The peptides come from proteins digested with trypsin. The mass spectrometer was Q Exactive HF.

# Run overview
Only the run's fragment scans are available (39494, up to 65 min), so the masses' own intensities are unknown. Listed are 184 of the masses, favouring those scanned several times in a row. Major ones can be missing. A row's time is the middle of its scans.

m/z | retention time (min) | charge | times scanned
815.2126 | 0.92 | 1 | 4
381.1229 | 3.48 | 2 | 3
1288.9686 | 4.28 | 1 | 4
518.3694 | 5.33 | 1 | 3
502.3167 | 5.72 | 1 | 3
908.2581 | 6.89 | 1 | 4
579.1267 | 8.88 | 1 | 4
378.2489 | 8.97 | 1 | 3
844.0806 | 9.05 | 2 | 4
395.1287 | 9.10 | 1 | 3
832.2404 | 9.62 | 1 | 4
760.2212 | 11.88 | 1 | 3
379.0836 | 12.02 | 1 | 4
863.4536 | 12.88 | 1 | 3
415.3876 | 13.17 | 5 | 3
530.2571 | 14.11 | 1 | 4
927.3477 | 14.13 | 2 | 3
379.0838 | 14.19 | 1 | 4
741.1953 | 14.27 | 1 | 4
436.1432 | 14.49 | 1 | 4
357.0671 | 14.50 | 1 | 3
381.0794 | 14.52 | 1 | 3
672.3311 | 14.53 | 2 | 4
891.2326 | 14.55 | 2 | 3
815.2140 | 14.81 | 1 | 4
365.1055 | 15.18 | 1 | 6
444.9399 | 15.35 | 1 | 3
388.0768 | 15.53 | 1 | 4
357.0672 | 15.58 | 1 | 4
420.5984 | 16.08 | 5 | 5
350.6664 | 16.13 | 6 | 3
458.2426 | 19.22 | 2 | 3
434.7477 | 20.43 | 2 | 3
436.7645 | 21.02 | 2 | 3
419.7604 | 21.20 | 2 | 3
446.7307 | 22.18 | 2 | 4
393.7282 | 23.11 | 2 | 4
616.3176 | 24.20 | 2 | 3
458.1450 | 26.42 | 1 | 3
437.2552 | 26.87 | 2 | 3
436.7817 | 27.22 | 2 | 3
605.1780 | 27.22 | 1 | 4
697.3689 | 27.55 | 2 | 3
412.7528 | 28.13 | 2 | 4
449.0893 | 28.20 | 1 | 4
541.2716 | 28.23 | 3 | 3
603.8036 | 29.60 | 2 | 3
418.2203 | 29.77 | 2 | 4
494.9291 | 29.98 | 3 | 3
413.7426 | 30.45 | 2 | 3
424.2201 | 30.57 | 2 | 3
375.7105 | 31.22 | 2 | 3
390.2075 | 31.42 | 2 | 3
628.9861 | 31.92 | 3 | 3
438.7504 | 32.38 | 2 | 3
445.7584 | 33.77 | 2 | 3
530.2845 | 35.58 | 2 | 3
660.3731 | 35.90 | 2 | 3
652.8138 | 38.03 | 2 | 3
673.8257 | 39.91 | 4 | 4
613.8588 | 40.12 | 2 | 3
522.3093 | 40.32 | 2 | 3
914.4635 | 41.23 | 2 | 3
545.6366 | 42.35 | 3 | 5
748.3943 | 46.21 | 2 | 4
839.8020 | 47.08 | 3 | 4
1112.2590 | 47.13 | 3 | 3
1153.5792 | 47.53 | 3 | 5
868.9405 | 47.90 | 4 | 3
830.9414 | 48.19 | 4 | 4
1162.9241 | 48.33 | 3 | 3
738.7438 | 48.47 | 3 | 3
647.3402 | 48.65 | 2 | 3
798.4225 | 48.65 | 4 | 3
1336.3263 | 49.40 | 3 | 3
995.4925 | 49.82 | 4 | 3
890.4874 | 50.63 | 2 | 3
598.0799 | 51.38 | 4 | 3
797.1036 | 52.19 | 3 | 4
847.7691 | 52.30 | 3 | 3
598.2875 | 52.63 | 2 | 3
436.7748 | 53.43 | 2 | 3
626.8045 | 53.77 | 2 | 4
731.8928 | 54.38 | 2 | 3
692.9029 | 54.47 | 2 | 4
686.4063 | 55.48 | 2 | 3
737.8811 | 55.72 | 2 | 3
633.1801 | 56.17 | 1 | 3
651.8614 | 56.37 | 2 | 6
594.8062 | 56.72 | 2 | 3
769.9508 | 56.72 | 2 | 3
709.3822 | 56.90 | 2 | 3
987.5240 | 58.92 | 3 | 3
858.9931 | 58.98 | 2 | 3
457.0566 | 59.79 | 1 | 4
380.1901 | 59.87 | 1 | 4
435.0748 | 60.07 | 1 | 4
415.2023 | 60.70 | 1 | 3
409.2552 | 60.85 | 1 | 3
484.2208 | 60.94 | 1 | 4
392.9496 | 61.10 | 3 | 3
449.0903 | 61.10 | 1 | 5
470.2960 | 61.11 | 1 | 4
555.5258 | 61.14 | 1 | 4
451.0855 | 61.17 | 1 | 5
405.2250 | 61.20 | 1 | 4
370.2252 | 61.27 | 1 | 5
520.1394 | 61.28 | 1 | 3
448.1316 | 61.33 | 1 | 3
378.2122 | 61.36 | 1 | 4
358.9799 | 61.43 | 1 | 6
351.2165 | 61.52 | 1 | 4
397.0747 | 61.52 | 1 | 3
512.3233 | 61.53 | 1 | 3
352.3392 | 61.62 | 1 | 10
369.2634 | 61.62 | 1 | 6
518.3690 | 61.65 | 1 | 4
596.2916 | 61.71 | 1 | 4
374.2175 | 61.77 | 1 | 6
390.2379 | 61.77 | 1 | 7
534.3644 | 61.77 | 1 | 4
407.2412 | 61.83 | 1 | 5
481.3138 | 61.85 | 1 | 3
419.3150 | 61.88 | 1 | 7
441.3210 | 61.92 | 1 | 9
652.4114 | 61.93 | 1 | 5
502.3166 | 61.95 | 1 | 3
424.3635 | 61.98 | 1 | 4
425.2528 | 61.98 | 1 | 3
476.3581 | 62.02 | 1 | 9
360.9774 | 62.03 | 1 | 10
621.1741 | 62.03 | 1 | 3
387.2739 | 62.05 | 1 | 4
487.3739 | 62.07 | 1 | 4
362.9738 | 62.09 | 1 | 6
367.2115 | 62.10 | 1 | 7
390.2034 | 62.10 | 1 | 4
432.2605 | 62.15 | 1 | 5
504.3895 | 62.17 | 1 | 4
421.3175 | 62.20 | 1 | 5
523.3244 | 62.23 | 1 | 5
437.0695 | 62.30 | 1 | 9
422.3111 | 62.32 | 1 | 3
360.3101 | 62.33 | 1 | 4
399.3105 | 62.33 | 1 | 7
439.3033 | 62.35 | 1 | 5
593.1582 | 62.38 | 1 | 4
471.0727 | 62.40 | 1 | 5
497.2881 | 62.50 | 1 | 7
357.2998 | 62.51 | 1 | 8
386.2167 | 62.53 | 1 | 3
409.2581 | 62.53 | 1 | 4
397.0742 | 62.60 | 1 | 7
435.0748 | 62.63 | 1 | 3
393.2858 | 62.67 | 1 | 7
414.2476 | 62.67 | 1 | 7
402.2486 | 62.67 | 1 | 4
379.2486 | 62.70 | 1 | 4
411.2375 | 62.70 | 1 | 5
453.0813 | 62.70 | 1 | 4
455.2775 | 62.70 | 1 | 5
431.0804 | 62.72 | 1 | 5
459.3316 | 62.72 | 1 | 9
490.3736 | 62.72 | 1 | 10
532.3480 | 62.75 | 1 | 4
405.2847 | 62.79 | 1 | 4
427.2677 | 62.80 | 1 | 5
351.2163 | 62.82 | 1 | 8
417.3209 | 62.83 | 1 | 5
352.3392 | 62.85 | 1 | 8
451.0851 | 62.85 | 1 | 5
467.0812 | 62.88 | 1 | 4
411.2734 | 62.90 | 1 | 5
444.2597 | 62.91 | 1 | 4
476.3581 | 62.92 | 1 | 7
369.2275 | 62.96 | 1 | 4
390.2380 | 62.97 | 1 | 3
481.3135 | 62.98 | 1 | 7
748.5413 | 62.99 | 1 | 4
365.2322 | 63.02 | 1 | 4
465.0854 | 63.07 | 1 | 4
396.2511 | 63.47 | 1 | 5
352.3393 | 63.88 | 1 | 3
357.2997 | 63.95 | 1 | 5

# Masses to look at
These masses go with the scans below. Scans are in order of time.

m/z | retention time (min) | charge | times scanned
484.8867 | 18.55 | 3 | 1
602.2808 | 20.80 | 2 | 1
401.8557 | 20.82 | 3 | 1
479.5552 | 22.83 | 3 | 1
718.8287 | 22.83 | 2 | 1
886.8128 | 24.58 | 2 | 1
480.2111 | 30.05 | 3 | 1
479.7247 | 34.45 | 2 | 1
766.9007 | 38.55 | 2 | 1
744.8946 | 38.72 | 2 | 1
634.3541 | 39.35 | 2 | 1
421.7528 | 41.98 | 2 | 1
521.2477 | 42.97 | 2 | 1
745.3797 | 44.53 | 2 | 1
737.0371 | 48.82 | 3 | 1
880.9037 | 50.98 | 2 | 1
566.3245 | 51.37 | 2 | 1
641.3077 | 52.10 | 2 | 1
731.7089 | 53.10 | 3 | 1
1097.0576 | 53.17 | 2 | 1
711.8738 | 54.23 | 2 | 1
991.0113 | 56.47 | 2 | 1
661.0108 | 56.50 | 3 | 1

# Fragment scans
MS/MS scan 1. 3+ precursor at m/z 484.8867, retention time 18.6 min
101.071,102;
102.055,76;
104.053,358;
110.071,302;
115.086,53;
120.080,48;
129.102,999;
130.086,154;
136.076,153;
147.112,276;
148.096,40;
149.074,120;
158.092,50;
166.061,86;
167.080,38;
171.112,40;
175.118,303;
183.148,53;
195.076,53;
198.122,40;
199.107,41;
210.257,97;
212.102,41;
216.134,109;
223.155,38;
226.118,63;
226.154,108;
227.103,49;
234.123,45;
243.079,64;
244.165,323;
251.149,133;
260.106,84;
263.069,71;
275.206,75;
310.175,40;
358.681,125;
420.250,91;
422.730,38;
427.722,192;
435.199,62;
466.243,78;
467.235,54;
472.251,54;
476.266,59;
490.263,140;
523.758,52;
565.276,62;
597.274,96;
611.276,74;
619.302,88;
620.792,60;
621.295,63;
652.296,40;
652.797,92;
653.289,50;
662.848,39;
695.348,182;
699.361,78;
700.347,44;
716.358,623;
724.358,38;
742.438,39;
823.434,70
Annotated peaks: 101.071: immonium Q; 102.055: immonium E; 104.053: immonium M; 158.092: y(1)-NH3; 175.118: y(1); 243.079: b(2)-NH3; 260.106: b(2); 358.681: y(6)++; 422.730: y(7)++; 466.243: y(8)++; 472.251: y(4)-H2O; 490.263: y(4); 523.758: y(9)++; 565.276: y(10)-CH4SO++; 597.274: y(10)++; 619.302: y(5); 652.296: y(11)-H2O++; 652.797: y(11)-NH3++; 716.358: y(6)
Best hit: MQM[Oxidation]DSKPESLDR
Probability: 99%

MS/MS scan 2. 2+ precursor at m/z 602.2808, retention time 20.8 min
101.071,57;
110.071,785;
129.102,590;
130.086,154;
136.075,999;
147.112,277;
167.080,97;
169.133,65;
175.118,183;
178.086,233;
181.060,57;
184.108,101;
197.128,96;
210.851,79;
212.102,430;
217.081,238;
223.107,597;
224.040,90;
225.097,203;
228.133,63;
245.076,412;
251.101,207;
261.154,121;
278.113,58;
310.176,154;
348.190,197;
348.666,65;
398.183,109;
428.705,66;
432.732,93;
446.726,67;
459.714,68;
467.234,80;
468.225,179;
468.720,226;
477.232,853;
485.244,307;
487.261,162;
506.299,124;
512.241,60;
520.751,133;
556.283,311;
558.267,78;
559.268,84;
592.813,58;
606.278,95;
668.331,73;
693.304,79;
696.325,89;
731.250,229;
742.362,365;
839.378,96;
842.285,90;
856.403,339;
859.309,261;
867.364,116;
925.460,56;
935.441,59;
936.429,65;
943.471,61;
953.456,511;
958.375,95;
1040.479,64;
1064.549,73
Annotated peaks: 110.071: immonium H; 129.102: y(1)-H2O; 130.086: y(1)-NH3; 136.075: immonium Y; 147.112: y(1); 184.108: PN-CO internal; 212.102: PN internal; 223.107: a(2); 225.097: HS internal; 251.101: b(2); 261.154: y(2); 348.190: y(3); 398.183: PNW internal; 428.705: y(7)++; 467.234: y(4)-H2O; 468.225: y(4)-NH3; 468.720: y(8)-NH3++; 477.232: y(8)++; 485.244: y(4); 512.241: y(9)-NH3++; 520.751: y(9)++; 556.283: y(5); 606.278: PNWAH internal; 693.304: PNWAHS internal; 742.362: y(6); 839.378: y(7)-NH3; 856.403: y(7); 935.441: y(8)-H2O; 936.429: y(8)-NH3; 953.456: y(8); 1040.479: y(9)
Best hit: YSPNWAHSNK
Probability: 99%

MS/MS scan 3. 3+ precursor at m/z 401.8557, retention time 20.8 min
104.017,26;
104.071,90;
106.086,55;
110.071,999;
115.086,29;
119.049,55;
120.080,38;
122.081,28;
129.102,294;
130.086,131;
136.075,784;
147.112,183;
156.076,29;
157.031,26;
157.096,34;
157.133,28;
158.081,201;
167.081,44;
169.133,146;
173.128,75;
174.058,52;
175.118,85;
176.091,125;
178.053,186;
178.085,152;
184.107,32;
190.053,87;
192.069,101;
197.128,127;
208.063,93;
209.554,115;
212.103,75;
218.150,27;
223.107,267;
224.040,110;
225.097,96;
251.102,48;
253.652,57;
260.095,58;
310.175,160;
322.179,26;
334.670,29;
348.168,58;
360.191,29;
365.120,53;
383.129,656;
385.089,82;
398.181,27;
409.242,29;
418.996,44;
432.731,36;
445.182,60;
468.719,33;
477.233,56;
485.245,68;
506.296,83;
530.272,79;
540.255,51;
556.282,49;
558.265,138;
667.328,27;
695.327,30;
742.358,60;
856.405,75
The same neutral mass as scan 2, in a different charge state and at about the same time. Shared peaks include scan 2's b(2), y(1), y(4), y(5), y(6), y(7) and y(8)++.
Annotated peaks: 110.071: immonium H; 129.102: y(1)-H2O; 130.086: y(1)-NH3; 136.075: immonium Y; 147.112: y(1); 223.107: a(2); 251.102: b(2); 398.181: PNW internal; 468.719: y(8)-NH3++; 477.233: y(8)++; 485.245: y(4); 556.282: y(5); 742.358: y(6); 856.405: y(7)
Best hit: YSPNWAHSNK
Probability: 99%
Another precursor seems to contribute: HSYGLHPVYK [z=3] - 225.097: b(2); 310.175: y(2); 409.242: y(3); 445.182: b(4); 506.296: y(4); 558.265: b(5); 695.327: b(6)

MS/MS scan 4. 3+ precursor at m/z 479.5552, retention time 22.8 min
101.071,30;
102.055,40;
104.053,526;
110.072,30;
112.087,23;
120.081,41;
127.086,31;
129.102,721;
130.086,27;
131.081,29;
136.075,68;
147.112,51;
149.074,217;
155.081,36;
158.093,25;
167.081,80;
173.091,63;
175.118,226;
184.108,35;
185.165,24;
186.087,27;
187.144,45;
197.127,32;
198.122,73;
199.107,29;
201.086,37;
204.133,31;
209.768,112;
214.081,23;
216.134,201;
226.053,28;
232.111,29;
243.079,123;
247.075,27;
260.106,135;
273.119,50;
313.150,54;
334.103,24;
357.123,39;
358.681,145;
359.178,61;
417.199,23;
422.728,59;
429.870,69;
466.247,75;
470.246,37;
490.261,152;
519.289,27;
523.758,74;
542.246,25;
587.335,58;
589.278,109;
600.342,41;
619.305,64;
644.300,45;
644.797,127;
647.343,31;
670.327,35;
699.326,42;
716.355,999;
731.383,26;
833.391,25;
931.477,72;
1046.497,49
Against scan 1, this peptide measures about 15.99 Da lighter. Shared peaks include scan 1's y(1), y(4), y(5), y(6), y(6)++, y(7)++, y(8)++ and y(9)++. Moved by the same mass, divided by the ion's charge: scan 1's y(10)++ to 589.278.
Annotated peaks: 101.071: immonium Q; 102.055: immonium E; 104.053: immonium M; 112.087: immonium R-NH3; 158.093: y(1)-NH3; 175.118: y(1); 198.122: SK-H2O internal; 216.134: SK internal; 232.111: a(2); 243.079: b(2)-NH3; 247.075: MD internal; 260.106: b(2); 273.119: y(2)-NH3; 334.103: MDS internal; 358.681: y(6)++; 422.728: y(7)++; 466.247: y(8)++; 490.261: y(4); 523.758: y(9)++; 542.246: PESLD internal; 589.278: y(10)++; 619.305: y(5); 644.300: y(11)-H2O++; 644.797: y(11)-NH3++; 699.326: y(6)-NH3; 716.355: y(6); 931.477: y(8)
Best hit: MQMDSKPESLDR
Probability: 99%

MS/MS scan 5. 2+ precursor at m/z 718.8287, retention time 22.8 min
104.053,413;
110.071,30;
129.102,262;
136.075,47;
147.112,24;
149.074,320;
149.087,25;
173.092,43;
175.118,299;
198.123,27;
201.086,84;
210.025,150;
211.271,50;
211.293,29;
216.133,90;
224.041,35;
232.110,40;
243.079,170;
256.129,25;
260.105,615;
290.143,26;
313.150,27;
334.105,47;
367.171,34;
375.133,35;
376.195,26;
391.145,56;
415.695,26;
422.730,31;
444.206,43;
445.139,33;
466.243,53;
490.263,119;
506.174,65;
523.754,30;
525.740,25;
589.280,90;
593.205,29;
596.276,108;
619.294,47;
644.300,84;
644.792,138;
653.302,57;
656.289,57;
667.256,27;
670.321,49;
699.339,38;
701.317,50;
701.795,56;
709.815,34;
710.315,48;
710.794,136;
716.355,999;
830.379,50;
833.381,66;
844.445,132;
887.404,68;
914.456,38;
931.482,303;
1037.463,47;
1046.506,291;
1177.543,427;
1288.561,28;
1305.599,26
Same neutral mass as scan 4, in a different charge state and at about the same time. The peaks in common include that scan's y(4), y(5), y(6), y(7)++, y(8), y(8)++, y(9)++ and y(10)++.
Annotated peaks: 104.053: immonium M; 175.118: y(1); 198.123: SK-H2O internal; 216.133: SK internal; 232.110: a(2); 243.079: b(2)-NH3; 260.105: b(2); 290.143: y(2); 334.105: MDS internal; 375.133: QMD internal; 391.145: b(3); 422.730: y(7)++; 466.243: y(8)++; 490.263: y(4); 506.174: b(4); 523.754: y(9)++; 589.280: y(10)++; 593.205: b(5); 619.294: y(5); 644.300: y(11)-H2O++; 644.792: y(11)-NH3++; 653.302: y(11)++; 699.339: y(6)-NH3; 709.815: precursor-H2O++; 710.315: precursor-NH3++; 716.355: y(6); 844.445: y(7); 914.456: y(8)-NH3; 931.482: y(8); 1046.506: y(9); 1177.543: y(10); 1288.561: y(11)-NH3; 1305.599: y(11)
Best hit: MQMDSKPESLDR
Probability: 99%

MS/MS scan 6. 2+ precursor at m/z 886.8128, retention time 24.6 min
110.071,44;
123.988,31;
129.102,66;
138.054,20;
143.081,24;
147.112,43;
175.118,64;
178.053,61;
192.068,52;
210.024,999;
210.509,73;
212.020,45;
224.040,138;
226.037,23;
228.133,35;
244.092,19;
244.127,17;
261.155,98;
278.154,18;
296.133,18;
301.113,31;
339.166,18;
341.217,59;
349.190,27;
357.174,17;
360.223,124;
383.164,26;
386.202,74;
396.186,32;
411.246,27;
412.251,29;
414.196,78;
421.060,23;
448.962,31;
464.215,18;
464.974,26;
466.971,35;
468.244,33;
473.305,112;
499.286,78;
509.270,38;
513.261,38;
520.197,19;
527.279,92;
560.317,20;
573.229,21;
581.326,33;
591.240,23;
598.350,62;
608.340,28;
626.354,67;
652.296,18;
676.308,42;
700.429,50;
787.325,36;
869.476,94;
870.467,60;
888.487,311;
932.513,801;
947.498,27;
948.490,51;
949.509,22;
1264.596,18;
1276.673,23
Annotated peaks: nothing assigned
Best hit: no reliable match

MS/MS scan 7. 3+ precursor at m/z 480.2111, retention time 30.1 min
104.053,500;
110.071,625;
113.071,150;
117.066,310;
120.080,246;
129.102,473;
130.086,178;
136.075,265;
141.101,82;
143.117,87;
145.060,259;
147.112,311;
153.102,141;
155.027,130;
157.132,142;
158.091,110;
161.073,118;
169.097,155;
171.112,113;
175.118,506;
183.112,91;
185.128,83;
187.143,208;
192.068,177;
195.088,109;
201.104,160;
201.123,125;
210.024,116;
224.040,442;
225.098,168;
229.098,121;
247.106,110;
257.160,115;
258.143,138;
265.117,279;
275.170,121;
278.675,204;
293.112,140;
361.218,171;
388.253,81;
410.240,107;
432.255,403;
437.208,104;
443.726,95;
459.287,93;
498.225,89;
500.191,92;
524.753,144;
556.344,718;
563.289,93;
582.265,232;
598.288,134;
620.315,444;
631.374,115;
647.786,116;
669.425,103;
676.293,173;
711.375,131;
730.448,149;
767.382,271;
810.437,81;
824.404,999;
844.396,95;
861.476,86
Annotated peaks: 104.053: immonium M; 110.071: immonium H; 117.066: a(2); 120.080: immonium F; 145.060: b(2); 158.091: y(1)-NH3; 175.118: y(1); 195.088: HG internal; 225.098: SH internal; 257.160: y(2)-NH3; 258.143: ASV internal; 361.218: y(3); 432.255: y(4); 524.753: y(10)++; 563.289: y(5); 582.265: y(11)++; 620.315: y(6); 647.786: y(12)++; 676.293: y(13)++; 767.382: y(7); 824.404: y(8)
Best hit: SGMDSHGFGMASVR
Probability: 99%

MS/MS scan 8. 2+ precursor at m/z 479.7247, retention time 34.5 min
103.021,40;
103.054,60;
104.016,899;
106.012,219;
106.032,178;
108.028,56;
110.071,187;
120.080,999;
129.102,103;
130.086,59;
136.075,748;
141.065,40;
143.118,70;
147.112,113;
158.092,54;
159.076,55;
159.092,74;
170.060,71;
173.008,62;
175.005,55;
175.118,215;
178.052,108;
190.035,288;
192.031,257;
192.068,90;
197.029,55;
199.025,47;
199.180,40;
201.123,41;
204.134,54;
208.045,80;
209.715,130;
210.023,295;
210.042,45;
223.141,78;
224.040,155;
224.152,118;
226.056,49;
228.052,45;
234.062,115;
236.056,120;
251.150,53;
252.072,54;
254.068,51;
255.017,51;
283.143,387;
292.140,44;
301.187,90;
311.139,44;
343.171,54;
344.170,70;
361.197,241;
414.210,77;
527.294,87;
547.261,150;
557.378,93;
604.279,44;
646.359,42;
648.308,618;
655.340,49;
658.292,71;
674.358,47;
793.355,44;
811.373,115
Annotated peaks: 120.080: immonium F; 136.075: immonium Y; 141.065: TG-H2O internal; 158.092: y(1)-NH3; 159.076: TG internal; 159.092: immonium W; 175.118: y(1); 283.143: a(2); 311.139: b(2); 344.170: y(2)-NH3; 361.197: y(2); 547.261: y(4); 648.308: y(5); 793.355: y(6)-H2O; 811.373: y(6)
Best hit: FYTGEWR
Probability: 98%

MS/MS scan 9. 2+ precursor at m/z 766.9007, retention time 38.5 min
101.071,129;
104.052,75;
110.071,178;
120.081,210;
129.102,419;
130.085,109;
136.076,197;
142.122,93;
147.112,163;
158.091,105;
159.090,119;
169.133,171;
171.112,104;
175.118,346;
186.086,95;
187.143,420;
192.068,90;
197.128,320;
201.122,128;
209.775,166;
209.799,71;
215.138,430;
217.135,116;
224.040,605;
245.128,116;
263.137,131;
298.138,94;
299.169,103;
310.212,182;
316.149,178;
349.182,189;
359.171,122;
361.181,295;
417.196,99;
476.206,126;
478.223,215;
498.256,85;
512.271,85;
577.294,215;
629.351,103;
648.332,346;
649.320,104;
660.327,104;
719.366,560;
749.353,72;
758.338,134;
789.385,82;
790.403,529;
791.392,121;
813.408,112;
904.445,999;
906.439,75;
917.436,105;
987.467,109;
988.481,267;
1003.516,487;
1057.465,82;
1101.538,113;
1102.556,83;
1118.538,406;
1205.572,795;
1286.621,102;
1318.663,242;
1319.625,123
Annotated peaks: 158.091: y(1)-NH3; 171.112: AV internal; 175.118: y(1); 186.086: NA internal; 187.143: a(2); 197.128: b(2)-H2O; 201.122: LS internal; 215.138: b(2); 298.138: LSD-H2O internal; 310.212: b(3)-H2O; 316.149: LSD internal; 349.182: y(3); 417.196: TLSD internal; 478.223: y(4); 512.271: b(5)-H2O; 577.294: y(5); 629.351: b(6); 648.332: y(6); 719.366: y(7); 790.403: y(8); 904.445: y(9); 1003.516: y(10); 1118.538: y(11); 1205.572: y(12); 1318.663: y(13)
Best hit: LTLSDVNAAAVESSR
Probability: 99%

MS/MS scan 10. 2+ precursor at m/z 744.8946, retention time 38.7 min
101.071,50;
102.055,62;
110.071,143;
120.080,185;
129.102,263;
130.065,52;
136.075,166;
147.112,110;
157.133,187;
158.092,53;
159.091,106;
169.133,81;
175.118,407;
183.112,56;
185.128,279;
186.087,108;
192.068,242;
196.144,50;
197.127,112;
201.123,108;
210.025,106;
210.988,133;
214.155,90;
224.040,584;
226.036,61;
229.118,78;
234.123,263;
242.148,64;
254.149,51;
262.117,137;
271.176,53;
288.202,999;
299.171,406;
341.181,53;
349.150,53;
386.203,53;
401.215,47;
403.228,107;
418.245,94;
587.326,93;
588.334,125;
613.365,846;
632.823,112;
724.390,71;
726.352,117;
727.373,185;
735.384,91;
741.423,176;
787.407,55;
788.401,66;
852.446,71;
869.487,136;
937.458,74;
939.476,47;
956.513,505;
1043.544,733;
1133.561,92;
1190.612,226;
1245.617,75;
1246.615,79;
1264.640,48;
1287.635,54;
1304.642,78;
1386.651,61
Annotated peaks: 101.071: immonium Q; 120.080: immonium F; 157.133: a(2); 158.092: y(1)-NH3; 175.118: y(1); 185.128: b(2); 186.087: AN internal; 201.123: LD-CO internal; 229.118: LD internal; 234.123: NF-CO internal; 262.117: NF internal; 271.176: a(3); 288.202: y(2); 299.171: b(3); 349.150: NFS internal; 386.203: y(3)-NH3; 403.228: y(3); 613.365: y(5); 724.390: y(6)-NH3; 741.423: y(6); 869.487: y(7); 956.513: y(8); 1043.544: y(9); 1190.612: y(10); 1287.635: y(11)-NH3
Best hit: LANFSSQQPLDIR
Probability: 99%

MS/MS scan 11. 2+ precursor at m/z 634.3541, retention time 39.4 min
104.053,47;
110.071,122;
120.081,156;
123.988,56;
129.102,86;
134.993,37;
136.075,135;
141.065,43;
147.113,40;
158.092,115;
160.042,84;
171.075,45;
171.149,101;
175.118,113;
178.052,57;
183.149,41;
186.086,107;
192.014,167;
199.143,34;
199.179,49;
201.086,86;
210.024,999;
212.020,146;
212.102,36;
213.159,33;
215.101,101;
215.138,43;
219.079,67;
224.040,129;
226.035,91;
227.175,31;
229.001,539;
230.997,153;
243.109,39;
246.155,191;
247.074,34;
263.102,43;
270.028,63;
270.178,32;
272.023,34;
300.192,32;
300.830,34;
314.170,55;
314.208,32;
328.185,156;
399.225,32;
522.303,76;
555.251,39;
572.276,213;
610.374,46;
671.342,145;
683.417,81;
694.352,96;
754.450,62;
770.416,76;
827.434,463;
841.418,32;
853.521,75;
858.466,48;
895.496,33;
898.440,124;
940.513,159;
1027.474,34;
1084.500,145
Annotated peaks: 158.092: y(1)-NH3; 175.118: y(1); 215.101: b(2); 246.155: y(2); 270.178: IGV internal; 300.192: a(3); 328.185: b(3); 399.225: DIIG internal; 555.251: y(5)-NH3; 572.276: y(5); 671.342: y(6); 770.416: y(7); 827.434: y(8); 940.513: y(9)
Best hit: VDIIGVVPNDAR
Probability: 99%
Another precursor seems to contribute: NAGEGFGDFTVR [z=2] - 186.086: b(2); 243.109: b(3); 522.303: y(4); 694.352: y(6); 841.418: y(7); 898.440: y(8); 1027.474: y(9); 1084.500: y(10)

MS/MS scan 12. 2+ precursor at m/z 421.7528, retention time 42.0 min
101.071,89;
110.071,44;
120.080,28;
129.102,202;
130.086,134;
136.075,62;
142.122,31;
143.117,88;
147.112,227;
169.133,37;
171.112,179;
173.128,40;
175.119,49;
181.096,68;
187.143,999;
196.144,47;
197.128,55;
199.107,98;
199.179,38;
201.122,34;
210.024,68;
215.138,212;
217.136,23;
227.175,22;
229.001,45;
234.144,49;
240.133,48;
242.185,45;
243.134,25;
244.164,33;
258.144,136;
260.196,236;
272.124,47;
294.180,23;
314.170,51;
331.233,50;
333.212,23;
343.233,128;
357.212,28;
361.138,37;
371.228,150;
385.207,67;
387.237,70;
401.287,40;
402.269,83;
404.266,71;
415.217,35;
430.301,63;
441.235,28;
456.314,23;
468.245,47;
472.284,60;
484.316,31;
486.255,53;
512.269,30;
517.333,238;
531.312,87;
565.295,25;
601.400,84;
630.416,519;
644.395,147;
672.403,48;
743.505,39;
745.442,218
Annotated peaks: 129.102: y(1)-H2O; 130.086: y(1)-NH3; 147.112: y(1); 171.112: a(2); 181.096: b(2)-H2O; 199.107: b(2); 242.185: y(2)-H2O; 260.196: y(2); 272.124: EAA internal; 294.180: b(3)-H2O; 314.170: IEA internal; 331.233: y(3); 385.207: IEAA internal; 402.269: y(4); 415.217: TIEA internal; 441.235: b(4); 512.269: b(5); 531.312: y(5); 565.295: b(6)-H2O; 644.395: y(6); 745.442: y(7)
Best hit: PTIEAALK
Probability: 99%

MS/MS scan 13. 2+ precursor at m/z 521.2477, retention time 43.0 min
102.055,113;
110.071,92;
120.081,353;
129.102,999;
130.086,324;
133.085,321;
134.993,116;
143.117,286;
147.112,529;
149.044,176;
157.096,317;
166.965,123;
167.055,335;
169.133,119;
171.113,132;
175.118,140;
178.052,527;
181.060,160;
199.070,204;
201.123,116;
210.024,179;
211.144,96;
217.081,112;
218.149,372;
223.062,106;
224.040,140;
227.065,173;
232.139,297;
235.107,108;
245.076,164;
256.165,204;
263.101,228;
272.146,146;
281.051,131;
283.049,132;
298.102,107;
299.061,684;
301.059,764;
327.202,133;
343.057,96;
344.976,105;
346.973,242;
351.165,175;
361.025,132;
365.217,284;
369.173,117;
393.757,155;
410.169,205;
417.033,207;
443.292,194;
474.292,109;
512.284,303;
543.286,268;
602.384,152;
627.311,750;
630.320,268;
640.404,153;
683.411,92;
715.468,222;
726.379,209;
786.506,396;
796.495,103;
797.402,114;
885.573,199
Annotated peaks: 102.055: a(1); 120.081: immonium F; 129.102: y(1)-H2O; 130.086: y(1)-NH3; 147.112: y(1); 201.123: y(2)-NH3; 217.081: a(2); 218.149: y(2); 227.065: b(2)-H2O; 245.076: b(2); 298.102: b(3)-H2O; 365.217: y(3); 410.169: DFF internal; 512.284: y(4); 627.311: y(5); 726.379: y(6)
Best hit: EDAVDFFAK
Probability: 99%

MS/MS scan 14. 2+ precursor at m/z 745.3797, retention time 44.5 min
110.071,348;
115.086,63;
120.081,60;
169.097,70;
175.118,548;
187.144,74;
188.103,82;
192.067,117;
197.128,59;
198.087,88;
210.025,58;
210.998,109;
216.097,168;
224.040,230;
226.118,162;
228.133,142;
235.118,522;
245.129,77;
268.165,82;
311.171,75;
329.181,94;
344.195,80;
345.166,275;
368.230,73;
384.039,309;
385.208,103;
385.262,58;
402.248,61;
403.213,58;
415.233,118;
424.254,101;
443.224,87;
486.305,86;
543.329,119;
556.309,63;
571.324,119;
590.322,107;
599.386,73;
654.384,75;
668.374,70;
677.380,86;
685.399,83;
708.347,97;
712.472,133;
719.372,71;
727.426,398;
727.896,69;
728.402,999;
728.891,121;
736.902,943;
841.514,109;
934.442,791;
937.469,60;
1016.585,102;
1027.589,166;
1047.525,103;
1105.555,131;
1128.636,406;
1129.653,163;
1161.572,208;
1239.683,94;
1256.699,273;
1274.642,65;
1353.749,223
Annotated peaks: 120.081: immonium F; 175.118: y(1); 188.103: a(2); 198.087: b(2)-H2O; 216.097: b(2); 311.171: b(3)-H2O; 329.181: b(3); 403.213: y(3); 443.224: b(4); 556.309: b(5); 708.347: y(6); 934.442: y(8); 1047.525: y(9); 1161.572: y(10); 1274.642: y(11)
Best hit: NTLNLPETGFPMR
Probability: 99%

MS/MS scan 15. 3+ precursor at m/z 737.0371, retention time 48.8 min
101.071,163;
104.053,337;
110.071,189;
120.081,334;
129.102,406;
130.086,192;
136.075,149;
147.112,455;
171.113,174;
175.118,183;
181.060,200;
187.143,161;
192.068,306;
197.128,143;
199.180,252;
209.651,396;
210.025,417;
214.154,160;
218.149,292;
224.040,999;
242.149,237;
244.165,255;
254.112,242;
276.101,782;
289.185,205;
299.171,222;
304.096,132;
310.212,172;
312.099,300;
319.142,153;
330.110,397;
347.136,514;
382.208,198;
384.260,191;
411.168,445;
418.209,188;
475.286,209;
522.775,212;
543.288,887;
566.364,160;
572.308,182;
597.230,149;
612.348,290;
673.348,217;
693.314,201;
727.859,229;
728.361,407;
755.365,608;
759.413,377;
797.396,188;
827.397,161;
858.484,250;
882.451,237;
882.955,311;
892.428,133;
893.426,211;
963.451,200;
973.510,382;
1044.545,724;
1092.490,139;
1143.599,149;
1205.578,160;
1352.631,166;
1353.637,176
Annotated peaks: 101.071: a(2); 104.053: immonium M; 110.071: immonium H; 120.081: immonium F; 129.102: y(1)-H2O; 130.086: y(1)-NH3; 147.112: y(1); 218.149: y(2); 242.149: GLA internal; 276.101: b(3); 299.171: GLAG internal; 319.142: a(4); 347.136: b(4); 382.208: b(5)-CH4SO; 543.288: y(5); 755.365: y(7); 797.396: y(15)++; 882.451: b(18)++; 882.955: b(18)++ M+1; 892.428: y(8); 963.451: y(9); 1092.490: y(10); 1205.578: y(11)
Best hit: AGM[Oxidation]AVGLAGLFLEAHPDPNNAK
Probability: 99%

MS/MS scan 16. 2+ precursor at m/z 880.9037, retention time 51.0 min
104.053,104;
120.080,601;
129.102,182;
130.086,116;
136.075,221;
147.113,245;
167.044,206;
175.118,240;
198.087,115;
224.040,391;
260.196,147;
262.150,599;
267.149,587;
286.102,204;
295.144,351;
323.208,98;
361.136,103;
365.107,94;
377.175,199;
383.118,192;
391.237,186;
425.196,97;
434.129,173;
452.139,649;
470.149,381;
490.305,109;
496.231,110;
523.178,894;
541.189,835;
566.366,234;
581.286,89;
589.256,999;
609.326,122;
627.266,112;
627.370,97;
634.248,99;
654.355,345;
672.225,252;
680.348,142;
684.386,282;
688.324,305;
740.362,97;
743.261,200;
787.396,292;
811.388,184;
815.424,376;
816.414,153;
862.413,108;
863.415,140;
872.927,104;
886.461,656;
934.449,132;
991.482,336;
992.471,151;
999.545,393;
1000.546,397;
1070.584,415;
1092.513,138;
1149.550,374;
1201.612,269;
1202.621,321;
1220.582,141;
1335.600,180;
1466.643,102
Annotated peaks: 104.053: immonium M; 120.080: immonium F; 175.118: y(1); 262.150: y(2); 267.149: a(2); 295.144: b(2); 377.175: y(3); 589.256: y(5); 688.324: y(6); 787.396: y(7); 934.449: y(8); 991.482: y(9); 1092.513: y(10); 1149.550: y(11); 1220.582: y(12); 1335.600: y(13); 1466.643: y(14)
Best hit: FFMDAGTGFVVPDDSR
Probability: 99%

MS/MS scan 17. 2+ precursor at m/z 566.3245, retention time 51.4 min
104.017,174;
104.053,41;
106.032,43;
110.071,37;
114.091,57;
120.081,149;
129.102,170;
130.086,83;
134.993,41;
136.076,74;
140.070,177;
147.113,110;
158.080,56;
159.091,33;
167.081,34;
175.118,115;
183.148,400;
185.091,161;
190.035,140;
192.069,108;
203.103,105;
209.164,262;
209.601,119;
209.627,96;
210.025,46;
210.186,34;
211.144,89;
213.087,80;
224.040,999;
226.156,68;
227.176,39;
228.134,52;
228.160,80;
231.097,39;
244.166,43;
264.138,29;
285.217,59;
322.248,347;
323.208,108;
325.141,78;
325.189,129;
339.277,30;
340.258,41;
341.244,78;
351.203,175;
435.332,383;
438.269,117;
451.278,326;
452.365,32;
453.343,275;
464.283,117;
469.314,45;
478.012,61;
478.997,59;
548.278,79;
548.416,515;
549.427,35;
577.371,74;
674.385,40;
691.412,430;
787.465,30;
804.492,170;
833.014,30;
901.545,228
Annotated peaks: 120.081: immonium F; 129.102: y(1)-H2O; 130.086: y(1)-NH3; 147.113: y(1); 203.103: a(2); 213.087: b(2)-H2O; 231.097: b(2); 351.203: y(3); 438.269: PINL internal; 451.278: y(8)++; 464.283: y(4); 577.371: y(5); 674.385: y(6)-NH3; 691.412: y(6); 787.465: y(7)-NH3; 804.492: y(7); 901.545: y(8)
Best hit: ETPINLLGFK
Probability: 99%

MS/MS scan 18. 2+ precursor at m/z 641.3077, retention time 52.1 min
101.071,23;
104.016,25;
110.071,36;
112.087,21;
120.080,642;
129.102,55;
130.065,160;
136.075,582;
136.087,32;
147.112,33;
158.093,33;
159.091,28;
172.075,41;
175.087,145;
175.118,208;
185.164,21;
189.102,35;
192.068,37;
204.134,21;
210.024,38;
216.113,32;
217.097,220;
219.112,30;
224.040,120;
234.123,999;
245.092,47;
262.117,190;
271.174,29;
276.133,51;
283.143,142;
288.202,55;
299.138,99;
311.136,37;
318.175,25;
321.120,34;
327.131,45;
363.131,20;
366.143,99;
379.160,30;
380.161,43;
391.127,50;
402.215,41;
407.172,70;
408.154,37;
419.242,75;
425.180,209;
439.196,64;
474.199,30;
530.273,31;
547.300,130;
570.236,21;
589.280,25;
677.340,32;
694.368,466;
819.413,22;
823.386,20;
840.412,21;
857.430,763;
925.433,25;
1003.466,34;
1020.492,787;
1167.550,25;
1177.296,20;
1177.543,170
Annotated peaks: 101.071: immonium Q; 112.087: immonium R-NH3; 120.080: immonium F; 136.075: immonium Y; 158.093: y(1)-NH3; 175.118: y(1); 234.123: a(2); 245.092: b(2)-NH3; 262.117: b(2); 271.174: y(2)-NH3; 276.133: FQ internal; 283.143: FY-CO internal; 288.202: y(2); 299.138: YY-CO internal; 311.136: FY internal; 327.131: YY internal; 402.215: y(3)-NH3; 407.172: b(3)-H2O; 408.154: b(3)-NH3; 419.242: y(3); 425.180: b(3); 439.196: YFQ internal; 474.199: FYY internal; 530.273: y(4)-NH3; 547.300: y(4); 570.236: b(4)-H2O; 677.340: y(5)-NH3; 694.368: y(5); 857.430: y(6); 1003.466: y(7)-NH3; 1020.492: y(7); 1167.550: y(8)
Best hit: NFYYFQMLR
Probability: 99%

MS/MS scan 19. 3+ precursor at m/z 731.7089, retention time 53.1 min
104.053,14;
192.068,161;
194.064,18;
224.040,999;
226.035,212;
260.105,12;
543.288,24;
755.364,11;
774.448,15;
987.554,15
Annotated peaks: 104.053: immonium M; 260.105: b(3); 543.288: y(5); 755.364: y(7)
Best hit: AGMAVGLAGLFLEAHPDPNNAK
Probability: 60%

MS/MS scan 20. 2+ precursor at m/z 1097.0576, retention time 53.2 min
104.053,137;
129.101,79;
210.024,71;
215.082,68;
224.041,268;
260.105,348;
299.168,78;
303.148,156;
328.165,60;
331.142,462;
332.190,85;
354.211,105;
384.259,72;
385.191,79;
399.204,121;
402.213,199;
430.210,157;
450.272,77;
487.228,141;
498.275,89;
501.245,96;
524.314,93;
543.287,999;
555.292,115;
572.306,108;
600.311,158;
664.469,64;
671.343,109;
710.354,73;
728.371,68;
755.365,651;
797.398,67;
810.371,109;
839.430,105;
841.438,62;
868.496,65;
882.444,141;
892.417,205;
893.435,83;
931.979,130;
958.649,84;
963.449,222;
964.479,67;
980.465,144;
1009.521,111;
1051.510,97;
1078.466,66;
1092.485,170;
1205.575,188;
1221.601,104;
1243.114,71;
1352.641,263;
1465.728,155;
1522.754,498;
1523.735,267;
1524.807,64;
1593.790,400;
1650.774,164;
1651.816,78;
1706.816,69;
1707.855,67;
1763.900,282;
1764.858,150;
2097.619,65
Compared with scan 15, the neutral mass is about 15.99 Da lighter. The peaks in common include scan 15's y(5), y(7), y(8), y(9), y(10), y(11) and y(15)++. Shifted by that mass: scan 15's b(3) to 260.105, b(4) to 331.142.
Annotated peaks: 104.053: immonium M; 129.101: y(1)-H2O; 260.105: b(3); 299.168: GLAG internal; 303.148: a(4); 331.142: b(4); 332.190: y(3); 402.213: a(5); 430.210: b(5); 487.228: b(6); 543.287: y(5); 600.311: b(7); 671.343: b(8); 710.354: b(9)-H2O; 728.371: b(9); 755.365: y(7); 797.398: y(15)++; 841.438: b(10); 882.444: y(17)++; 892.417: y(8); 931.979: y(18)++; 963.449: y(9); 1092.485: y(10); 1205.575: y(11); 1352.641: y(12); 1465.728: y(13); 1522.754: y(14); 1593.790: y(15); 1763.900: y(17)
Best hit: AGMAVGLAGLFLEAHPDPNNAK
Probability: 99%

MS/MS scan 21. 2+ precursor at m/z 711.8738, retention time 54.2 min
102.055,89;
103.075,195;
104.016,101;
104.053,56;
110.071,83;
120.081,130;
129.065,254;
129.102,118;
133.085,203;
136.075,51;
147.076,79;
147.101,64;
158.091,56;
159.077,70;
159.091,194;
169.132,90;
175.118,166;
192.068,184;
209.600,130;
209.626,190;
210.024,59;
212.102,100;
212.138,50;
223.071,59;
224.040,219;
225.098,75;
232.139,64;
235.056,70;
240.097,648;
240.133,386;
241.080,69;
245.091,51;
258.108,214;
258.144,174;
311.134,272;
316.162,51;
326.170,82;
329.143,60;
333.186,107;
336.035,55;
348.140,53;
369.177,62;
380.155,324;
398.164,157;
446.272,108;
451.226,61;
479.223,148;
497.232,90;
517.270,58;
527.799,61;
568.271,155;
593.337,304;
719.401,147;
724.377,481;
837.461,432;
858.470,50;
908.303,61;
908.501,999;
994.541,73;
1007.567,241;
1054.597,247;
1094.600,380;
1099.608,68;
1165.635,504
Annotated peaks: 102.055: a(1); 104.053: immonium M; 120.081: immonium F; 158.091: y(1)-NH3; 159.077: AS internal; 175.118: y(1); 232.139: y(2); 240.097: b(2)-H2O; 240.133: ASV-H2O internal; 241.080: b(2)-NH3; 258.108: b(2); 258.144: ASV internal; 311.134: b(3)-H2O; 316.162: y(3)-NH3; 329.143: b(3); 333.186: y(3); 398.164: b(4)-H2O; 446.272: y(4); 497.232: b(5)-H2O; 568.271: b(6)-H2O; 593.337: y(5); 724.377: y(6); 837.461: y(7); 908.501: y(8); 1007.567: y(9); 1094.600: y(10); 1165.635: y(11)
Best hit: EQASVALMFLTGR
Probability: 99%

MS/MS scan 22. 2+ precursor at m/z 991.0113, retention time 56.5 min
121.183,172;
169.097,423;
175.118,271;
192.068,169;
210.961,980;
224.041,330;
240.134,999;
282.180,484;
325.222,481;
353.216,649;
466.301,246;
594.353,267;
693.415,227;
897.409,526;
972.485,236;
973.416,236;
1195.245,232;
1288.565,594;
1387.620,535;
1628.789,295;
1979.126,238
Annotated peaks: 169.097: b(2); 240.134: b(3); 282.180: PAI internal; 325.222: a(4); 353.216: b(4); 466.301: b(5); 594.353: b(6); 693.415: b(7); 897.409: y(9); 1288.565: y(12); 1628.789: y(15)
Best hit: APAILQVYEVGTATMMASK
Probability: 90%

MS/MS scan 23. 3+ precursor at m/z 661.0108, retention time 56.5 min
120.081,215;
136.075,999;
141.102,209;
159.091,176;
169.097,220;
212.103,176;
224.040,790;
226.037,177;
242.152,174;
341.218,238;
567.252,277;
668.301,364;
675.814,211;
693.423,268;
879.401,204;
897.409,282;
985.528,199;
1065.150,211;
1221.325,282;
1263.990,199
Same neutral mass as scan 22, in a different charge state and at about the same time. Shared peaks include scan 22's b(2), b(7) and y(9).
Annotated peaks: 136.075: immonium Y; 141.102: a(2); 169.097: b(2); 341.218: LQV internal; 567.252: y(5); 668.301: y(6); 693.423: b(7); 879.401: y(9)-H2O; 897.409: y(9); 985.528: b(9)
Best hit: APAILQVYEVGTATMMASK
Probability: 90%

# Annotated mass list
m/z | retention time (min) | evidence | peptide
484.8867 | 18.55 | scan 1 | MQM[Oxidation]DSKPESLDR
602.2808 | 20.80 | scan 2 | YSPNWAHSNK
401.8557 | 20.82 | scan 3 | YSPNWAHSNK
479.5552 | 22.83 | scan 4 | MQMDSKPESLDR
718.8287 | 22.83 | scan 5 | MQMDSKPESLDR
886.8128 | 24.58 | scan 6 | not assigned
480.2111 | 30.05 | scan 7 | SGMDSHGFGMASVR
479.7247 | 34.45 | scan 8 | FYTGEWR
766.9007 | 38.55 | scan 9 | LTLSDVNAAAVESSR
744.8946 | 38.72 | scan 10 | LANFSSQQPLDIR
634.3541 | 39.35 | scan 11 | VDIIGVVPNDAR
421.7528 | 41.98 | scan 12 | PTIEAALK
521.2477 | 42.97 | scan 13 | EDAVDFFAK
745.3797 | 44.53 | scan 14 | NTLNLPETGFPMR
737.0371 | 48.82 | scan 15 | AGM[Oxidation]AVGLAGLFLEAHPDPNNAK
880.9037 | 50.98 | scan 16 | FFMDAGTGFVVPDDSR
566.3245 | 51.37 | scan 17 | ETPINLLGFK
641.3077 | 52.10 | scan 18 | NFYYFQMLR
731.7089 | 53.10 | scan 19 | AGMAVGLAGLFLEAHPDPNNAK (uncertain)
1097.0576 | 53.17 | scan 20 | AGMAVGLAGLFLEAHPDPNNAK
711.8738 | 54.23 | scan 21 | EQASVALMFLTGR
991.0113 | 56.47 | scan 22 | APAILQVYEVGTATMMASK
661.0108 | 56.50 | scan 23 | APAILQVYEVGTATMMASK